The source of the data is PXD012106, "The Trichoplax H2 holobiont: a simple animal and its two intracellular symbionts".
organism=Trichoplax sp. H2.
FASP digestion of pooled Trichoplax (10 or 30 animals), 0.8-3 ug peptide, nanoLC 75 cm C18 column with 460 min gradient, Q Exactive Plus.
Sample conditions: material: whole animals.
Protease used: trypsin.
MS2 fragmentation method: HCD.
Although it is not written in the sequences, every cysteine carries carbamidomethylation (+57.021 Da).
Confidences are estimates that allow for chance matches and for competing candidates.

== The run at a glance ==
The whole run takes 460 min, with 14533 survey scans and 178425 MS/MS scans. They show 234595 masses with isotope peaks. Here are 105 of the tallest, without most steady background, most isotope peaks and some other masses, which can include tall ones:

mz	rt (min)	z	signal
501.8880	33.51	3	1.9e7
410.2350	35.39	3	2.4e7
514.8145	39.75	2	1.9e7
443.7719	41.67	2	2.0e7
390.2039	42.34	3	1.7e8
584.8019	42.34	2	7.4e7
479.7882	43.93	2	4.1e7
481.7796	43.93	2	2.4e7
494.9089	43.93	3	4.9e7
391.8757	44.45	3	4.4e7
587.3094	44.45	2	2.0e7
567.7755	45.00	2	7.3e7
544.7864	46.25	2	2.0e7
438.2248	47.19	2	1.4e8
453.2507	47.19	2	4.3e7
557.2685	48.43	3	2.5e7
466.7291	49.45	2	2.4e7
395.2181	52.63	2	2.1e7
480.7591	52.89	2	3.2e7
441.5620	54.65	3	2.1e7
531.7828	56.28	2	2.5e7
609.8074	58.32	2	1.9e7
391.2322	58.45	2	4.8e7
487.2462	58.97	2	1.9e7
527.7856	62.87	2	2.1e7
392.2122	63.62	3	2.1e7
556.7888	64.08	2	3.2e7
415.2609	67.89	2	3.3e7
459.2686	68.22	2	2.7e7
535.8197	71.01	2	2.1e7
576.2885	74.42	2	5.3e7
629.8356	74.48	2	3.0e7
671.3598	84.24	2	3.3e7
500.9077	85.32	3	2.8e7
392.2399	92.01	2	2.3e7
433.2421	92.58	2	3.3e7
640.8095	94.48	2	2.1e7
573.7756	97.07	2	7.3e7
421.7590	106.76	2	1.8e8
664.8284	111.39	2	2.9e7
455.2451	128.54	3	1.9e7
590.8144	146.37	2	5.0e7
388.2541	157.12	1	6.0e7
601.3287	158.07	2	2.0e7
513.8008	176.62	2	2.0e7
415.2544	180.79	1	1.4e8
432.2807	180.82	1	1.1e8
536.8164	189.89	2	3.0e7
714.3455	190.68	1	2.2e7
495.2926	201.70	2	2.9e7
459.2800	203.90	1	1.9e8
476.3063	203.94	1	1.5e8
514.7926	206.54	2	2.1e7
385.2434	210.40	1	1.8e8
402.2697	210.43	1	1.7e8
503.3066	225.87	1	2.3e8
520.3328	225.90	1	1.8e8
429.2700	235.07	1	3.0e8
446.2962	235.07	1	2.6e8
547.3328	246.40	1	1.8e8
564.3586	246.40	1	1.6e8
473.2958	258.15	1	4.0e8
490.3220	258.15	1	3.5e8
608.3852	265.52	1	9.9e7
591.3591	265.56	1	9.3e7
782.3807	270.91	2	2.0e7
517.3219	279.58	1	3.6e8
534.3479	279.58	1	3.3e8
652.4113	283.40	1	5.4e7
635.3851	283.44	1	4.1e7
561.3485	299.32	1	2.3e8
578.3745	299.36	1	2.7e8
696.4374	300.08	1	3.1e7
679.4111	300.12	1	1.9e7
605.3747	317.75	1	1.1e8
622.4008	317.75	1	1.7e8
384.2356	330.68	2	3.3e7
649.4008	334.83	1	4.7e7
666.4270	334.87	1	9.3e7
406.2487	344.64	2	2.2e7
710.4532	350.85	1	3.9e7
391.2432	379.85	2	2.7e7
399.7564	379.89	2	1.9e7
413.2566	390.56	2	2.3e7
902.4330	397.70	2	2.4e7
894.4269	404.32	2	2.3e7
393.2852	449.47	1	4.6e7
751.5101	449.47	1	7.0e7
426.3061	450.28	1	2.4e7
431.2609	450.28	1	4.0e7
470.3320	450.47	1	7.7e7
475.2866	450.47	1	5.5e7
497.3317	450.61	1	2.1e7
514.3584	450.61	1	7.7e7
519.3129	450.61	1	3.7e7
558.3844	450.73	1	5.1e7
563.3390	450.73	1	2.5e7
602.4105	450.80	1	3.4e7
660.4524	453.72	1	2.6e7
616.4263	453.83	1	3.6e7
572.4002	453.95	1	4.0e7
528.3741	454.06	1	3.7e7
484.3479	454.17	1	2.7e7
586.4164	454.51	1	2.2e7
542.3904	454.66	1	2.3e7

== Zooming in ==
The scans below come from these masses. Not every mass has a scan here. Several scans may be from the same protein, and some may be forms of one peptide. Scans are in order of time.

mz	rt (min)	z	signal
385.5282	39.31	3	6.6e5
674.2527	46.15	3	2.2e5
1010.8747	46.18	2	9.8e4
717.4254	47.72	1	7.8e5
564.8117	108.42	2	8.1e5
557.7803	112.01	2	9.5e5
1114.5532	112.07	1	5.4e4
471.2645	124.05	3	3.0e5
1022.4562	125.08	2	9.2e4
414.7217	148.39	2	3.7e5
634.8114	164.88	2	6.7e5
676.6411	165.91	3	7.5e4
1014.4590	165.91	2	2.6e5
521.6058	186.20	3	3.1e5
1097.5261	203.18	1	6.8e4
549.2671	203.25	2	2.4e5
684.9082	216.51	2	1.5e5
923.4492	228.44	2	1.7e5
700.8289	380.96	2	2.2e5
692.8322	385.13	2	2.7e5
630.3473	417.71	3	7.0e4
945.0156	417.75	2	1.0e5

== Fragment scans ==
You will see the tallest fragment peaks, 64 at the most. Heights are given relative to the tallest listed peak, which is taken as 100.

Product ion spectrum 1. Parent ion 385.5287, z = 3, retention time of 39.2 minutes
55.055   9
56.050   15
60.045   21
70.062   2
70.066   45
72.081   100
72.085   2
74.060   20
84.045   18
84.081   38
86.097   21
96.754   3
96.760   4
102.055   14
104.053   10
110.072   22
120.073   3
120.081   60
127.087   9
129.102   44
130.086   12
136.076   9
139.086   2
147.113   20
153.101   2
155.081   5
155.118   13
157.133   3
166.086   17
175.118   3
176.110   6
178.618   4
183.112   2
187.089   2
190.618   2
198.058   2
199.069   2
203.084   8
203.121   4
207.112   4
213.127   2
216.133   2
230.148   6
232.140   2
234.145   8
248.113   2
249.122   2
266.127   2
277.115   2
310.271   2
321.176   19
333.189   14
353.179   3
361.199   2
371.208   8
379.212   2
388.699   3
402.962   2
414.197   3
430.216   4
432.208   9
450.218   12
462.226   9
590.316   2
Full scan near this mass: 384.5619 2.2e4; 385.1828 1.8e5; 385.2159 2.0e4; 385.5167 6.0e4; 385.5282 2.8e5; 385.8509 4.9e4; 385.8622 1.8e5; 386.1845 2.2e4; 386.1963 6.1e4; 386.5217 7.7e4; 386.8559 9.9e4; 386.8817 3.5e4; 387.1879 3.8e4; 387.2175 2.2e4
Labelled peaks: y1 +K 147.113; y1++ 74.060; y2 +S 234.145; y3 +S 321.176; y4 +E 450.218; b2 +TK 230.148; b7++ 353.179; y1-H2O 129.102; y1-NH3 130.086; y2-H2O 216.133; y4-H2O 432.208; S immonium 60.045; P immonium 70.066; E-H2O immonium 84.045; K-NH3 immonium 84.081; E immonium 102.055; F immonium 120.081
Proposed peptide: TKGPSSFESSK, 0.95

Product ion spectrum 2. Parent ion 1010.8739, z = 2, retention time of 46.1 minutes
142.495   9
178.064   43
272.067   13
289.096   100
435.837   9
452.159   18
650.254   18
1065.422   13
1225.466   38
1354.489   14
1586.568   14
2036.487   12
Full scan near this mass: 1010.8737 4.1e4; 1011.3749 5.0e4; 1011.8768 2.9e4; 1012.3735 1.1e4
Labelled peaks: y5 650.254; y9 1065.422; y10 +C 1225.466; y11 +E 1354.489; b2 +CQ 289.096; b3 +Y 452.159; b2-NH3 272.067
Proposed peptide: CQYTNECETNADCNNK, 0.90

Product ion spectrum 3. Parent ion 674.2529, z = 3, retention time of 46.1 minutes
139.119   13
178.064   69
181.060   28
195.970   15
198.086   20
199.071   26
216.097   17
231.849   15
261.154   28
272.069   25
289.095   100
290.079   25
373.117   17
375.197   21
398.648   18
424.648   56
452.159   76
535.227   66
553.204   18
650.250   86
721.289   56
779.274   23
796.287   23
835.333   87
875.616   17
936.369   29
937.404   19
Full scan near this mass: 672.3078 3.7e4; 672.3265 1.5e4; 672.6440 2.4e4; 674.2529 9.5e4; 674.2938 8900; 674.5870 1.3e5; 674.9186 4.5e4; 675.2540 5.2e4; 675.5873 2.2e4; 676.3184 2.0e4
Same neutral mass as scan 2, at another charge and at about the same time. Shared peaks include that scan's b2, b3 and y5.
Labelled peaks: y2 +NK 261.154; y3 +N 375.197; y4 +C 535.227; y5 +D 650.250; y6 +A 721.289; y7 +N 835.333; y8 +T 936.369; b2 +CQ 289.095; b3 +Y 452.159; b4 +T 553.204; b6 +NE 796.287; b2-NH3 272.069; internal TN-H2O 198.086; internal TN 216.097; internal EC 290.079
Proposed peptide: CQYTNECETNADCNNK, 0.99

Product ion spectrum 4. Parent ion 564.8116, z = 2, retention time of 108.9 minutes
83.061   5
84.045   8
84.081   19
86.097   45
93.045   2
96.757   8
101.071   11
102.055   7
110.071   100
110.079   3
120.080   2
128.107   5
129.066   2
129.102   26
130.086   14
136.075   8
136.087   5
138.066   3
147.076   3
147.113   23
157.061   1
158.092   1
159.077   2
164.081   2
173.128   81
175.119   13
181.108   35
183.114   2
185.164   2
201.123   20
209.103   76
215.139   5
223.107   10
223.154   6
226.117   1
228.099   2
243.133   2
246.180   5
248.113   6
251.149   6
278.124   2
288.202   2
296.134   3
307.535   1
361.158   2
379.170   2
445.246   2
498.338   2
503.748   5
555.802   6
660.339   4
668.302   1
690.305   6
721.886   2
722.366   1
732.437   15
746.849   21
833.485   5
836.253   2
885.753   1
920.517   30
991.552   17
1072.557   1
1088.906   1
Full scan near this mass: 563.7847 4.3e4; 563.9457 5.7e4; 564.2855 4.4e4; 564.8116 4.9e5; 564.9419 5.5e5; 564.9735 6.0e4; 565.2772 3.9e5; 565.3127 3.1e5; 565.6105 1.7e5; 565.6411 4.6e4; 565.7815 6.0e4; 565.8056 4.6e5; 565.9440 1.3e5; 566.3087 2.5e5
Labelled peaks: y1 +R 175.119; y2 +I 288.202; y6 732.437; y7 +T 833.485; y8 +S 920.517; y9 +A 991.552; b2 +HA 209.103; b3 +S 296.134; y1-NH3 158.092; b3-H2O 278.124; b4-H2O 379.170; b7-H2O 722.366; a2 181.108; parent-H2O++ 555.802; internal AS 159.077; internal VT-CO 173.128; internal VT-H2O 183.114; internal VT 201.123; internal TI 215.139; internal TPFV 445.246; L/I immonium 86.097; H immonium 110.071; F immonium 120.080
Proposed peptide: HASTPFVTIR, 0.99

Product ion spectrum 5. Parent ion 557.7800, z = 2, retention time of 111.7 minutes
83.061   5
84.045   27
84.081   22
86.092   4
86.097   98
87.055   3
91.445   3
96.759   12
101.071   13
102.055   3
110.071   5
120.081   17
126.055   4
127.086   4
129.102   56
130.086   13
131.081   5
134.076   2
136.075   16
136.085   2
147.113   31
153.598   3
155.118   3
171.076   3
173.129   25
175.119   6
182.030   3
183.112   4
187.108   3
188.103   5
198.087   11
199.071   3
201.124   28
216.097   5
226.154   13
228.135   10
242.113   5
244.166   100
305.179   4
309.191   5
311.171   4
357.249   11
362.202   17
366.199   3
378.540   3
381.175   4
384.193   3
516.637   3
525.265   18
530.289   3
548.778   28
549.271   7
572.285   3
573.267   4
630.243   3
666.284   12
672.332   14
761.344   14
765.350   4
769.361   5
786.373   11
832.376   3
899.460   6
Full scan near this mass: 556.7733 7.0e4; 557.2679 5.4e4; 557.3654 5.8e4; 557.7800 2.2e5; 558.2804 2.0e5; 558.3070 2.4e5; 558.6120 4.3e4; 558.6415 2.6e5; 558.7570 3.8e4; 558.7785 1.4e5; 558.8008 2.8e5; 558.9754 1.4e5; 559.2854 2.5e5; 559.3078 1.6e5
Labelled peaks: y1 +K 147.113; y3 +GT 305.179; y4 +G 362.202; y5 +Y 525.265; y6 +F 672.332; y7 +N 786.373; y8 +L 899.460; b2 +QS 216.097; y1-H2O 129.102; y1-NH3 130.086; b2-H2O 198.087; b2-NH3 199.071; b3-H2O 311.171; b5-H2O 572.285; b5-NH3 573.267; a1 101.071; a2 188.103; parent-H2O++ 548.778; parent-NH3++ 549.271; internal SL-CO 173.129; internal SL-H2O 183.112; internal SL 201.124; internal LN 228.135; Q-NH3 immonium 84.045; K-NH3 immonium 84.081; L/I immonium 86.097; N immonium 87.055; F immonium 120.081; Y immonium 136.075
Proposed peptide: QSLNFYGGTK, 0.99

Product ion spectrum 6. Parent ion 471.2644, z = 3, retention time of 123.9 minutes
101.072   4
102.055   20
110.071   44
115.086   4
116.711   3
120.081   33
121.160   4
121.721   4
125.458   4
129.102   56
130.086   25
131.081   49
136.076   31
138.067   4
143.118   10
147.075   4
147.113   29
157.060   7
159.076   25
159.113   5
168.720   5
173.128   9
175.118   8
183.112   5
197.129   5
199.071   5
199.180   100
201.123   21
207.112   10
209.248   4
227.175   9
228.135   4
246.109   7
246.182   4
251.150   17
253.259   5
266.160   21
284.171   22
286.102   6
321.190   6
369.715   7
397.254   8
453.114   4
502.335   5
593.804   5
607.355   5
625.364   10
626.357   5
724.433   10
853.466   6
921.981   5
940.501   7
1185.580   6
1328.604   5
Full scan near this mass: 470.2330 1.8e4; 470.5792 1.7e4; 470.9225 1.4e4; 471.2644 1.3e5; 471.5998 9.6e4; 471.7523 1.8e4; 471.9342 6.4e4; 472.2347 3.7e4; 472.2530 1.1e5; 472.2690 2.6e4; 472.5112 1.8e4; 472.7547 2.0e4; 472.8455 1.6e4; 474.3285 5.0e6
Labelled peaks: y1 +K 147.113; y2 +H 284.171; y3 +I 397.254; y5 +EV 625.364; y6 +V 724.433; y7 +E 853.466; y8 +S 940.501; b2 +II 227.175; y1-H2O 129.102; y1-NH3 130.086; y2-H2O 266.160; y5-H2O 607.355; a2 199.180; internal SAS 246.109; E immonium 102.055; H immonium 110.071
Proposed peptide: IISASSEVEVIHK, 0.99

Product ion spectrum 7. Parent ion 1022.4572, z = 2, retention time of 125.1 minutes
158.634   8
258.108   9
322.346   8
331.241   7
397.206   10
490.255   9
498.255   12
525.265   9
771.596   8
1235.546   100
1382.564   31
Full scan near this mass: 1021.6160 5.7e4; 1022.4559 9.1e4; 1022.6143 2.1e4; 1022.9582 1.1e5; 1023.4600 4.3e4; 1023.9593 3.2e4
Labelled peaks: y3 +YSK 397.206; y4 +T 498.255; y11 1235.546; y12 +M(ox) 1382.564; b5 490.255; b3-H2O 258.108
Proposed peptide: TSSLTTAM(ox)PSDTSSYTYSK, 0.90

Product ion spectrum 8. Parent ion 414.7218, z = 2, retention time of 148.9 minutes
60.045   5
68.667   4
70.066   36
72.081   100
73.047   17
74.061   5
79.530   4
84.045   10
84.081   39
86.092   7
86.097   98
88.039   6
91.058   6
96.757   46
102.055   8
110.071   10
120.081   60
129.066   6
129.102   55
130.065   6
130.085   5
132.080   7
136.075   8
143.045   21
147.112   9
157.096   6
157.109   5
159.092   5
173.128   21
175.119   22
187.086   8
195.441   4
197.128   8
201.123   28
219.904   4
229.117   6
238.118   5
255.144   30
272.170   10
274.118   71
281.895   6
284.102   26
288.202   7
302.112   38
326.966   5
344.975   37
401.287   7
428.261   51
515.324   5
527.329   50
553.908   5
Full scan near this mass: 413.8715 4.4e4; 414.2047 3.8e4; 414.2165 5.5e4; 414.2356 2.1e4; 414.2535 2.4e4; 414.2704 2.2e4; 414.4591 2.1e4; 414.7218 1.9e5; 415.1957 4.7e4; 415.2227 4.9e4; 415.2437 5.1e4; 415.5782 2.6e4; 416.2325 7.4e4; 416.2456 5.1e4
Labelled peaks: y1 +R 175.119; y2 +P 272.170; y4 +GV 428.261; y5 +V 527.329; b2 +DW 302.112; y1-H2O 157.109; y2-NH3 255.144; b2-H2O 284.102; a1 88.039; a2 274.118; internal VG-CO 129.102; internal VG 157.096; internal VP 197.128; P immonium 70.066; V immonium 72.081; W immonium 159.092
Proposed peptide: DWVGVPR, 0.90

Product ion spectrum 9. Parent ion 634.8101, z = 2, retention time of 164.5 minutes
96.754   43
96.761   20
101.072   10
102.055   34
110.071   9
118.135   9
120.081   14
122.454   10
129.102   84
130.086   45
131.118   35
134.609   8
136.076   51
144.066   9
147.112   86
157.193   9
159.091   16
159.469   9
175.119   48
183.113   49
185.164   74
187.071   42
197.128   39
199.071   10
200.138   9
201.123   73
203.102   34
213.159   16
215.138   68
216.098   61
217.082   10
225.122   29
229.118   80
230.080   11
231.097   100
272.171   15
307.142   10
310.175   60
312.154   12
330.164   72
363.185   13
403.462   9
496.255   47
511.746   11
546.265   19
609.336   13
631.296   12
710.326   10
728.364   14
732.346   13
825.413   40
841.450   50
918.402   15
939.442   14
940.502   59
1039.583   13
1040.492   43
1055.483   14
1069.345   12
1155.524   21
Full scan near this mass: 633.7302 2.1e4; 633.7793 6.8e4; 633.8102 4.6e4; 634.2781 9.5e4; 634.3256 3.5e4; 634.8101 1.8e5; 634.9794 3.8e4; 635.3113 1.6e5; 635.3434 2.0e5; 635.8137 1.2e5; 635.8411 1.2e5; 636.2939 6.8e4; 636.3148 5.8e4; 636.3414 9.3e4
Labelled peaks: y1 +K 147.112; y2 +Y 310.175; y3 +W 496.255; y4 +I 609.336; y6 +SE 825.413; y7 +N 939.442; y8 +T 1040.492; y9 +D 1155.524; b2 +LD 229.118; b3 +T 330.164; y1-H2O 129.102; y1-NH3 130.086; y8-H2O++ 511.746; b3-H2O 312.154; a2 201.123; E immonium 102.055; Y immonium 136.076; W immonium 159.091
Proposed peptide: LDTNSEIWYK, 0.99

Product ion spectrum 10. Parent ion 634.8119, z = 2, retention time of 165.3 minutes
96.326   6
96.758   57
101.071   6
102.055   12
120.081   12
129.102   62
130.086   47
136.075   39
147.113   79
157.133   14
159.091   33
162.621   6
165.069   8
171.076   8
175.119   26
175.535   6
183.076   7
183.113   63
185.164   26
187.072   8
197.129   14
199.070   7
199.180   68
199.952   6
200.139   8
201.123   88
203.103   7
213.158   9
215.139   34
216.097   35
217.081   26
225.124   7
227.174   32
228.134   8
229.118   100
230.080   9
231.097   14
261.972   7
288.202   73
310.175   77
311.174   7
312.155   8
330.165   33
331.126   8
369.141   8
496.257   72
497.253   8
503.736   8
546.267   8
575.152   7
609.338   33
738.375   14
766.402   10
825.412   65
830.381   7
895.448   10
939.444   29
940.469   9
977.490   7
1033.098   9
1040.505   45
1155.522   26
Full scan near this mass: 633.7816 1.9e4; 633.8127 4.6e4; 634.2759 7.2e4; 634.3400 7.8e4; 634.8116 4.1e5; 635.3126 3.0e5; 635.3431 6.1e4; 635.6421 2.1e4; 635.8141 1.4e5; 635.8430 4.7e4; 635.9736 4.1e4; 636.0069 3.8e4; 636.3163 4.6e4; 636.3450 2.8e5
Same precursor as scan 9. Shared peaks include that scan's b3, y1, y2, y3, y4, y6, y8 and y9.
Labelled peaks: y1 +K 147.113; y2 +Y 310.175; y3 +W 496.257; y4 +I 609.338; y5 +E 738.375; y6 +S 825.412; y8 +TN 1040.505; y9 +D 1155.522; b2 +LD 229.118; b3 +T 330.165; y1-H2O 129.102; y1-NH3 130.086; b3-H2O 312.155; a2 201.123; internal DT-H2O 199.070; internal TN 216.097; internal DT 217.081; internal DTN 331.126; E immonium 102.055; Y immonium 136.075; W immonium 159.091
Proposed peptide: LDTNSEIWYK, 0.99

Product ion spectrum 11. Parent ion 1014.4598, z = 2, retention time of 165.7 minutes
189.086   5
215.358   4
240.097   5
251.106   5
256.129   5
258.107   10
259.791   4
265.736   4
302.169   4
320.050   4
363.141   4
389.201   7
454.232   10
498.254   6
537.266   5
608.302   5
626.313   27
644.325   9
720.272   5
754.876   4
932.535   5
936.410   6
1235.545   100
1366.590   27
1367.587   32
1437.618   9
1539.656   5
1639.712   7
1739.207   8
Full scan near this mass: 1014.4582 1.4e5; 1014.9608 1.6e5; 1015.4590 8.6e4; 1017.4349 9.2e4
Compared with scan 7, the neutral mass is about 15.99 Da lighter. The peaks in common include that scan's y4 and y11. Moved by the same mass: that scan's y12 to 1366.590.
Labelled peaks: y4 498.254; y11 1235.545; y12 +M 1366.590; y13 +A 1437.618; y15 +TT 1639.712; b2 +TS 189.086; b4 +SL 389.201; b14 1367.587; b3-H2O 258.107; b7-H2O 644.325; internal SLT 302.169
Proposed peptide: TSSLTTAMPSDTSSYTYSK, 0.90

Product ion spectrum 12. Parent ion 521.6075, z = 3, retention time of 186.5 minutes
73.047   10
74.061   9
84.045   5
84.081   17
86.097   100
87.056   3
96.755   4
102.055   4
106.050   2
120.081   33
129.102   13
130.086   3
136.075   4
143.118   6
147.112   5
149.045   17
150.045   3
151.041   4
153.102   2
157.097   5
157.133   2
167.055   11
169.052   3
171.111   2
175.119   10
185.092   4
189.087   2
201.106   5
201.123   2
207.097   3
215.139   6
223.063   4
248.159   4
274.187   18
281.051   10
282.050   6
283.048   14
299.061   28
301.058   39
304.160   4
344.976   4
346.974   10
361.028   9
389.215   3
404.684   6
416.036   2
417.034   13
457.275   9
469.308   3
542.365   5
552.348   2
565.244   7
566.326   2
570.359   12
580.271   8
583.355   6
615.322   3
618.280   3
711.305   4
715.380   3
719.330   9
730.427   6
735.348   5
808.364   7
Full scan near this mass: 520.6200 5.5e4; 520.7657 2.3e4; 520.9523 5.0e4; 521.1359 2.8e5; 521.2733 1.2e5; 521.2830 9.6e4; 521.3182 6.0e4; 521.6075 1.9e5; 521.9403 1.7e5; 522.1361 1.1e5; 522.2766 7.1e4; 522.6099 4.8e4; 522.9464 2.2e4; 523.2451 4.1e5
Labelled peaks: y1 +R 175.119; y2 +E 304.160; y4 +FE 580.271; y5 +M 711.305; y6 +P 808.364; y6++ 404.684; b5 457.275; b6 +I 570.359; b6-H2O 552.348; a6 542.365; T immonium 74.061; E-H2O immonium 84.045; K-NH3 immonium 84.081; L/I immonium 86.097; E immonium 102.055; F immonium 120.081
Proposed peptide: KGTGIIPSPMFEER as its M+1 isotope, 0.90
Probably co-isolated: KGVAINFLTNDDVR (3+, m/z 521.28): y2 274.187; y3 389.215; b6 583.355; y5 618.280; y6 719.330; b7 730.427

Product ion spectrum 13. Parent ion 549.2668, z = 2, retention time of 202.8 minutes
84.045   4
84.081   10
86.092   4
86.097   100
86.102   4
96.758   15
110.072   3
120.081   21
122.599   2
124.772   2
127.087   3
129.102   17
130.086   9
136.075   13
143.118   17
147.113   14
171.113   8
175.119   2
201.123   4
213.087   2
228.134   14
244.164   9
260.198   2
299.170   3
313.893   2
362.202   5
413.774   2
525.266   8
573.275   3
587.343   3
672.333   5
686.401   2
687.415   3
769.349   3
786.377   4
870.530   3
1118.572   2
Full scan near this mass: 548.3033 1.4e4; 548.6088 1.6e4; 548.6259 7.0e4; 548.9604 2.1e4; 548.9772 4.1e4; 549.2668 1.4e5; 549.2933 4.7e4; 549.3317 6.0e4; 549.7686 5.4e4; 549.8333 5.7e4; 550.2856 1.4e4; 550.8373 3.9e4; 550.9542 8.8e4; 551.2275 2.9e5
Relative to scan 5, the neutral mass is about 17.03 Da lighter. Shared peaks include scan 5's y1, y4, y5, y6 and y7.
Labelled peaks: y1 +K 147.113; y4 +GGT 362.202; y5 +Y 525.266; y6 +F 672.333; y7 +N 786.377; y1-H2O 129.102; y1-NH3 130.086; y7-NH3 769.349; a1 84.045; internal SL 201.123; internal LN 228.134; K-NH3 immonium 84.081; L/I immonium 86.097; F immonium 120.081; Y immonium 136.075
Proposed peptide: (pyro)-QSLNFYGGTK, 0.99

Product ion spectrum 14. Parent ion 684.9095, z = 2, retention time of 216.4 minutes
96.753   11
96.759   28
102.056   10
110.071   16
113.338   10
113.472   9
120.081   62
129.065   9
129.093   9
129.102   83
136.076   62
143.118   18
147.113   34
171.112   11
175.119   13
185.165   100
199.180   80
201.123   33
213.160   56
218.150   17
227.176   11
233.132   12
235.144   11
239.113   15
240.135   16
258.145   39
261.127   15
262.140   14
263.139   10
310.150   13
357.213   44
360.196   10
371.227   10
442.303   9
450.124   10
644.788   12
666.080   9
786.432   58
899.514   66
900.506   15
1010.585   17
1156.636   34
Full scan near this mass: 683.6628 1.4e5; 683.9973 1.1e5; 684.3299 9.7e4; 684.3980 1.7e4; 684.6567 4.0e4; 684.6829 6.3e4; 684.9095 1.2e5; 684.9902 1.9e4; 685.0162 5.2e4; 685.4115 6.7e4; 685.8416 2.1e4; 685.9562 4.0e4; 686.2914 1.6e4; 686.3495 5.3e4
Labelled peaks: y1 +K 147.113; y2 +A 218.150; y7 786.432; y8 +I 899.514; b2 +VL 213.160; b4 +SG 357.213; y1-H2O 129.102; y2-NH3 201.123; a2 185.165; internal LSG-H2O 240.135; internal LSG 258.145; internal LSGI 371.227; E immonium 102.056
Proposed peptide: VLSGIITPEQIAK, 0.99

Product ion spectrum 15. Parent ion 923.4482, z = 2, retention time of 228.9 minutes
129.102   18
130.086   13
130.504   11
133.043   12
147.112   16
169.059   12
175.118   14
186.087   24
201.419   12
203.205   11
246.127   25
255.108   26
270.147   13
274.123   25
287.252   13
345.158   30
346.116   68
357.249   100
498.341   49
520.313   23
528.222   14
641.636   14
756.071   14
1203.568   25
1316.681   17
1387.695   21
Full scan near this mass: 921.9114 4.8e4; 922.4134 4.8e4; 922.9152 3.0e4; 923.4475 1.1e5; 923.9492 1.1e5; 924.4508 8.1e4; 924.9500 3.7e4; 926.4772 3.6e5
Labelled peaks: y1 +K 147.112; y3 +PL 357.249; y4 +Y 520.313; y9 1203.568; y11 +AI 1387.695; b2 +GQ 186.087; b3 +C 346.116; y1-H2O 129.102; y1-NH3 130.086; b2-NH3 169.059; internal CI-CO 246.127; internal CI 274.123; internal CIA 345.158; C(cam) immonium 133.043
Proposed peptide: GQCIAINQDYYYPLK, 0.99

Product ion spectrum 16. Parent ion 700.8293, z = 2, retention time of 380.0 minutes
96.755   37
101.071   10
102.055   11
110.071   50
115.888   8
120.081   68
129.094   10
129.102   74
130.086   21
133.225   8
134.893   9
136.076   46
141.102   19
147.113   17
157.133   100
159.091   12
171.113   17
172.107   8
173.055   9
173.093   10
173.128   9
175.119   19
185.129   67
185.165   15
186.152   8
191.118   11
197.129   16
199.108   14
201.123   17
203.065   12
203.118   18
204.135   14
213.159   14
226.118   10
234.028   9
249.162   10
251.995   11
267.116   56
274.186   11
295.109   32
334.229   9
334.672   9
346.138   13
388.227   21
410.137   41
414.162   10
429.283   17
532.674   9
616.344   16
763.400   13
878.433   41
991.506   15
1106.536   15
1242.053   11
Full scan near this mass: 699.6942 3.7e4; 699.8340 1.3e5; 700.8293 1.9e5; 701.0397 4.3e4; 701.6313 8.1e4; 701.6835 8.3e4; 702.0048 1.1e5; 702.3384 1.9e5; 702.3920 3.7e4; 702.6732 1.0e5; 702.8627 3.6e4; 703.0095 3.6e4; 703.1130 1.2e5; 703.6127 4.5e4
Labelled peaks: y1 +R 175.119; y2 +V 274.186; y3 +N 388.227; y5 +LD 616.344; y6 +F 763.400; y7 +D 878.433; y8 +L 991.506; y9 +D 1106.536; b2 +M(ox)F 295.109; b3 +D 410.137; b3-CH4SO 346.138; a2 267.116; F immonium 120.081
Proposed peptide: M(ox)FDLDFLDNVR, 0.99

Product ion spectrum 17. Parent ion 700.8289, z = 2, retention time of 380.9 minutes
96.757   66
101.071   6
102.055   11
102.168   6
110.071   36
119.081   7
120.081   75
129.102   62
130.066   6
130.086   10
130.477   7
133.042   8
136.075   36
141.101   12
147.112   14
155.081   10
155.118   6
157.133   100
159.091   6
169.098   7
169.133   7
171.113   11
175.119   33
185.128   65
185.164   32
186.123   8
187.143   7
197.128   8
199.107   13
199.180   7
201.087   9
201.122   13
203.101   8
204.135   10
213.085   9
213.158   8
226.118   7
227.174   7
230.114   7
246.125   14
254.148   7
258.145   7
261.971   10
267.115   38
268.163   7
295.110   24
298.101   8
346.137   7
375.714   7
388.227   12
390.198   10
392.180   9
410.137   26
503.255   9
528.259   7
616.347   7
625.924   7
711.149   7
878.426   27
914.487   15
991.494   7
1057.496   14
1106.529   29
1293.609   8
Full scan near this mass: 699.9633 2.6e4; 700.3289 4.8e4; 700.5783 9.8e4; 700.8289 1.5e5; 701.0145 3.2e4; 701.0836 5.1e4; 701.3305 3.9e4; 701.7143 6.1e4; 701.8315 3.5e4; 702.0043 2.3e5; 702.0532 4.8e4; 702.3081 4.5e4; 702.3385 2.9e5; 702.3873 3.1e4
The same precursor as scan 16. Recurring here: that scan's b2, b3, y1, y3, y5, y7 and y9.
Labelled peaks: y1 +R 175.119; y3 +NV 388.227; y4 +D 503.255; y5 +L 616.347; y7 +DF 878.426; y9 +DL 1106.529; b2 +M(ox)F 295.110; b3 +D 410.137; b3-CH4SO 346.137; a2 267.115; F immonium 120.081
Proposed peptide: M(ox)FDLDFLDNVR, 0.99

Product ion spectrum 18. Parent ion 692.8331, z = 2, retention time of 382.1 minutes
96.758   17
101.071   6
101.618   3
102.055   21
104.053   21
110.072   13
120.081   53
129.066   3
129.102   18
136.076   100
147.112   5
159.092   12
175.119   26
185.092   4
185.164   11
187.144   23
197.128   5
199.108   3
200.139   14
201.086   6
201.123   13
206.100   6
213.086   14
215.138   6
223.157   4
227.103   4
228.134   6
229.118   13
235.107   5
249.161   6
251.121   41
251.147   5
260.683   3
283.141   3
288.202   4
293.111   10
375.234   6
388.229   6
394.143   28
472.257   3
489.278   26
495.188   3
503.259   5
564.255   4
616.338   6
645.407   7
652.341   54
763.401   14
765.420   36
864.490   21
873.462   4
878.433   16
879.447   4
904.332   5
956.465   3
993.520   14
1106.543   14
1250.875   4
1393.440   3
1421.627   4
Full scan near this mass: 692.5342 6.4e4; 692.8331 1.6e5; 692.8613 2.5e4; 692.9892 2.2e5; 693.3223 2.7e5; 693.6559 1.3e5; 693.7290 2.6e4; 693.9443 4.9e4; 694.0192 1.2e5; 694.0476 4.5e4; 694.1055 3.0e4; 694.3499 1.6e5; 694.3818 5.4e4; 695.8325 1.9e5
Relative to scan 17, this peptide measures about 15.99 Da lighter. Shared peaks include that scan's y1, y3, y4, y5, y7 and y9. Shifted by that mass: scan 17's b3 to 394.143.
Labelled peaks: y1 +R 175.119; y3 +NV 388.229; y4 +D 503.259; y5 +L 616.338; y6 +F 763.401; y7 +D 878.433; y9 +DL 1106.543; b3 +MFD 394.143; a2 251.121; M immonium 104.053; F immonium 120.081
Proposed peptide: MFDLDFLDNVR, 0.99
Probably co-isolated: AENQDSEFYEVIYNSLR (3+, m/z 692.99): b2 201.086; y2 288.202; y3 375.234; y4 489.278; y5 652.341; y6 765.420; y7 864.490

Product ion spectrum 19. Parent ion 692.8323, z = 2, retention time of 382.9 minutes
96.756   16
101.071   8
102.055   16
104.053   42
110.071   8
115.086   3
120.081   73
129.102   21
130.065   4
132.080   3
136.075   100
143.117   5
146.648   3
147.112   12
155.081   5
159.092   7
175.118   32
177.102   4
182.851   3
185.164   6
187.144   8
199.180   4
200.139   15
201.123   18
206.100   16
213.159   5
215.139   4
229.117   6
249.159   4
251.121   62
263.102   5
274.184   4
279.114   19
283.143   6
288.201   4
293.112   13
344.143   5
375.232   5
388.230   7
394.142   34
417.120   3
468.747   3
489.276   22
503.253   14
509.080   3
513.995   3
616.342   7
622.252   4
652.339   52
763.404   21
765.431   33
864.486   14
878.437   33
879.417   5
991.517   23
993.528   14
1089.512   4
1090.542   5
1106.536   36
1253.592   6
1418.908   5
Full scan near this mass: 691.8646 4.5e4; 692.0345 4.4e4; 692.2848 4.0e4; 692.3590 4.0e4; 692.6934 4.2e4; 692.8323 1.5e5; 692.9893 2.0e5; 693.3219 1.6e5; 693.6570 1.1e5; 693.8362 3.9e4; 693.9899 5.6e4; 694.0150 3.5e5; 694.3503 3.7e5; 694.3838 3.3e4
Same precursor as scan 18. Shared peaks include that scan's b3, y1, y3, y4, y5, y6, y7 and y9.
Labelled peaks: y1 +R 175.118; y2 +V 274.184; y3 +N 388.230; y4 +D 503.253; y5 +L 616.342; y6 +F 763.404; y7 +D 878.437; y8 +L 991.517; y9 +D 1106.536; y10 +F 1253.592; b2 +MF 279.114; b3 +D 394.142; b5 +LD 622.252; y9-NH3 1089.512; a2 251.121; internal DL-CO 201.123; internal DL 229.117; internal FD 263.102; internal DLD 344.143; M immonium 104.053; F immonium 120.081
Proposed peptide: MFDLDFLDNVR, 0.99
Probably co-isolated: AENQDSEFYEVIYNSLR (3+, m/z 692.99): y2 288.201; y3 375.232; y4 489.276; y5 652.339; y7 864.486; y8 993.528

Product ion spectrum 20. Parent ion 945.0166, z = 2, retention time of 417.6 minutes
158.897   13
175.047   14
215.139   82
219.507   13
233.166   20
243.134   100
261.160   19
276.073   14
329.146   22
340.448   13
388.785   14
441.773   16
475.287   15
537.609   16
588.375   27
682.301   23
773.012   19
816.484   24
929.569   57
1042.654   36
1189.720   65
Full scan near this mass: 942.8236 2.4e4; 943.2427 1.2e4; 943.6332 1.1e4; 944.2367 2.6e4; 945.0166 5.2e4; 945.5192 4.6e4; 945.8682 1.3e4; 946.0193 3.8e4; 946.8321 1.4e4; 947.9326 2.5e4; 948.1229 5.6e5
Labelled peaks: y4 475.287; y5 +L 588.375; y7 +DL 816.484; y8 +L 929.569; y9 +I 1042.654; y10 +F 1189.720; b2 +EI 243.134; b6-H2O 682.301; a2 215.139; internal FI-CO 233.166; internal FI 261.160; internal VDN 329.146
Proposed peptide: EIVDNEFILDLLTNLK, 0.90

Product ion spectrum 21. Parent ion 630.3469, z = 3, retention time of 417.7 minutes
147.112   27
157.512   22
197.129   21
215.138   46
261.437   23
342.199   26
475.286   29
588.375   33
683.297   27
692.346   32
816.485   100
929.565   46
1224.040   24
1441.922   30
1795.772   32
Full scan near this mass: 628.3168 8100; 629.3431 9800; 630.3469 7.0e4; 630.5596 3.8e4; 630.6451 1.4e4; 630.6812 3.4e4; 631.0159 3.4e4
The same neutral mass as scan 20, at another charge and at about the same time. Recurring here: that scan's y4, y5, y7 and y8.
Labelled peaks: y1 +K 147.112; y4 +TNL 475.286; y5 +L 588.375; y7 +DL 816.485; y8 +L 929.565; b3 +EIV 342.199; b6-NH3 683.297; a2 215.138
Proposed peptide: EIVDNEFILDLLTNLK, 0.90

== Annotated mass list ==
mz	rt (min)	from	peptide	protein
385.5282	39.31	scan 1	TKGPSSFESSK	Cytochrome b5 heme-binding domain-containing protein (B3S4F0)
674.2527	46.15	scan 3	CQYTNECETNADCNNK	DOMON domain-containing protein (B3SB41)
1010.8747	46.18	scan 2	CQYTNECETNADCNNK	DOMON domain-containing protein (B3SB41)
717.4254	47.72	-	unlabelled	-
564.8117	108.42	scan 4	HASTPFVTIR	DOMON domain-containing protein (B3SB41)
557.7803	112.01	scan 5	QSLNFYGGTK	DOMON domain-containing protein (B3SB41)
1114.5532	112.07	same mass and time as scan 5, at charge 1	QSLNFYGGTK	DOMON domain-containing protein (B3SB41)
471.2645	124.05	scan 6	IISASSEVEVIHK	DOMON domain-containing protein (B3SB41)
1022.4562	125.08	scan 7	TSSLTTAM(ox)PSDTSSYTYSK	DOMON domain-containing protein (B3SB41)
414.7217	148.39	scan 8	DWVGVPR	Cytochrome b5 heme-binding domain-containing protein (B3S4F0)
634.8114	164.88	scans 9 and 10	LDTNSEIWYK	DOMON domain-containing protein (B3SB41)
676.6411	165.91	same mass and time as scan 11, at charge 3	TSSLTTAMPSDTSSYTYSK	DOMON domain-containing protein (B3SB41)
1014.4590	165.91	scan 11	TSSLTTAMPSDTSSYTYSK	DOMON domain-containing protein (B3SB41)
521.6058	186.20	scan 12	KGTGIIPSPMFEER as its M+1 isotope	MAGUK p55 subfamily member 2 (B3RRY4)
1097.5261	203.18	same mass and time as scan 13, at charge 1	(pyro)-QSLNFYGGTK	DOMON domain-containing protein (B3SB41)
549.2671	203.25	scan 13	(pyro)-QSLNFYGGTK	DOMON domain-containing protein (B3SB41)
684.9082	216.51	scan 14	VLSGIITPEQIAK	Transcription elongation factor (B3S2M8)
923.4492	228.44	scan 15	GQCIAINQDYYYPLK	DOMON domain-containing protein (B3SB41)
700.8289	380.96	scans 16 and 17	M(ox)FDLDFLDNVR	DOMON domain-containing protein (B3SB41)
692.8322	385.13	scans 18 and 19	MFDLDFLDNVR	DOMON domain-containing protein (B3SB41)
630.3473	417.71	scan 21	EIVDNEFILDLLTNLK	Transcription elongation factor (B3S2M8)
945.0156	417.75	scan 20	EIVDNEFILDLLTNLK	Transcription elongation factor (B3S2M8)

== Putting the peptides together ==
- Scans 1 and 8: 2 peptides of Cytochrome b5 heme-binding domain-containing protein (TRIADDRAFT_16260, B3S4F0, Trichoplax adhaerens). These scans cover residues 167-173 and 190-200 of its 226 residues.
- Scans 2, 3, 4, 5, 6, 7, 9, 10, 11, 13, 15, 16, 17, 18 and 19: 8 peptides of DOMON domain-containing protein (TRIADDRAFT_64351, B3SB41, Trichoplax adhaerens). These scans cover residues 30-40, 196-226, 242-283, 570-579 and 725-734 of its 776 residues.
- Scans 14, 20 and 21: 2 peptides of Transcription elongation factor (TRIADDRAFT_58083, B3S2M8, Trichoplax adhaerens). These scans cover residues 21-36 and 199-211 of its 302 residues.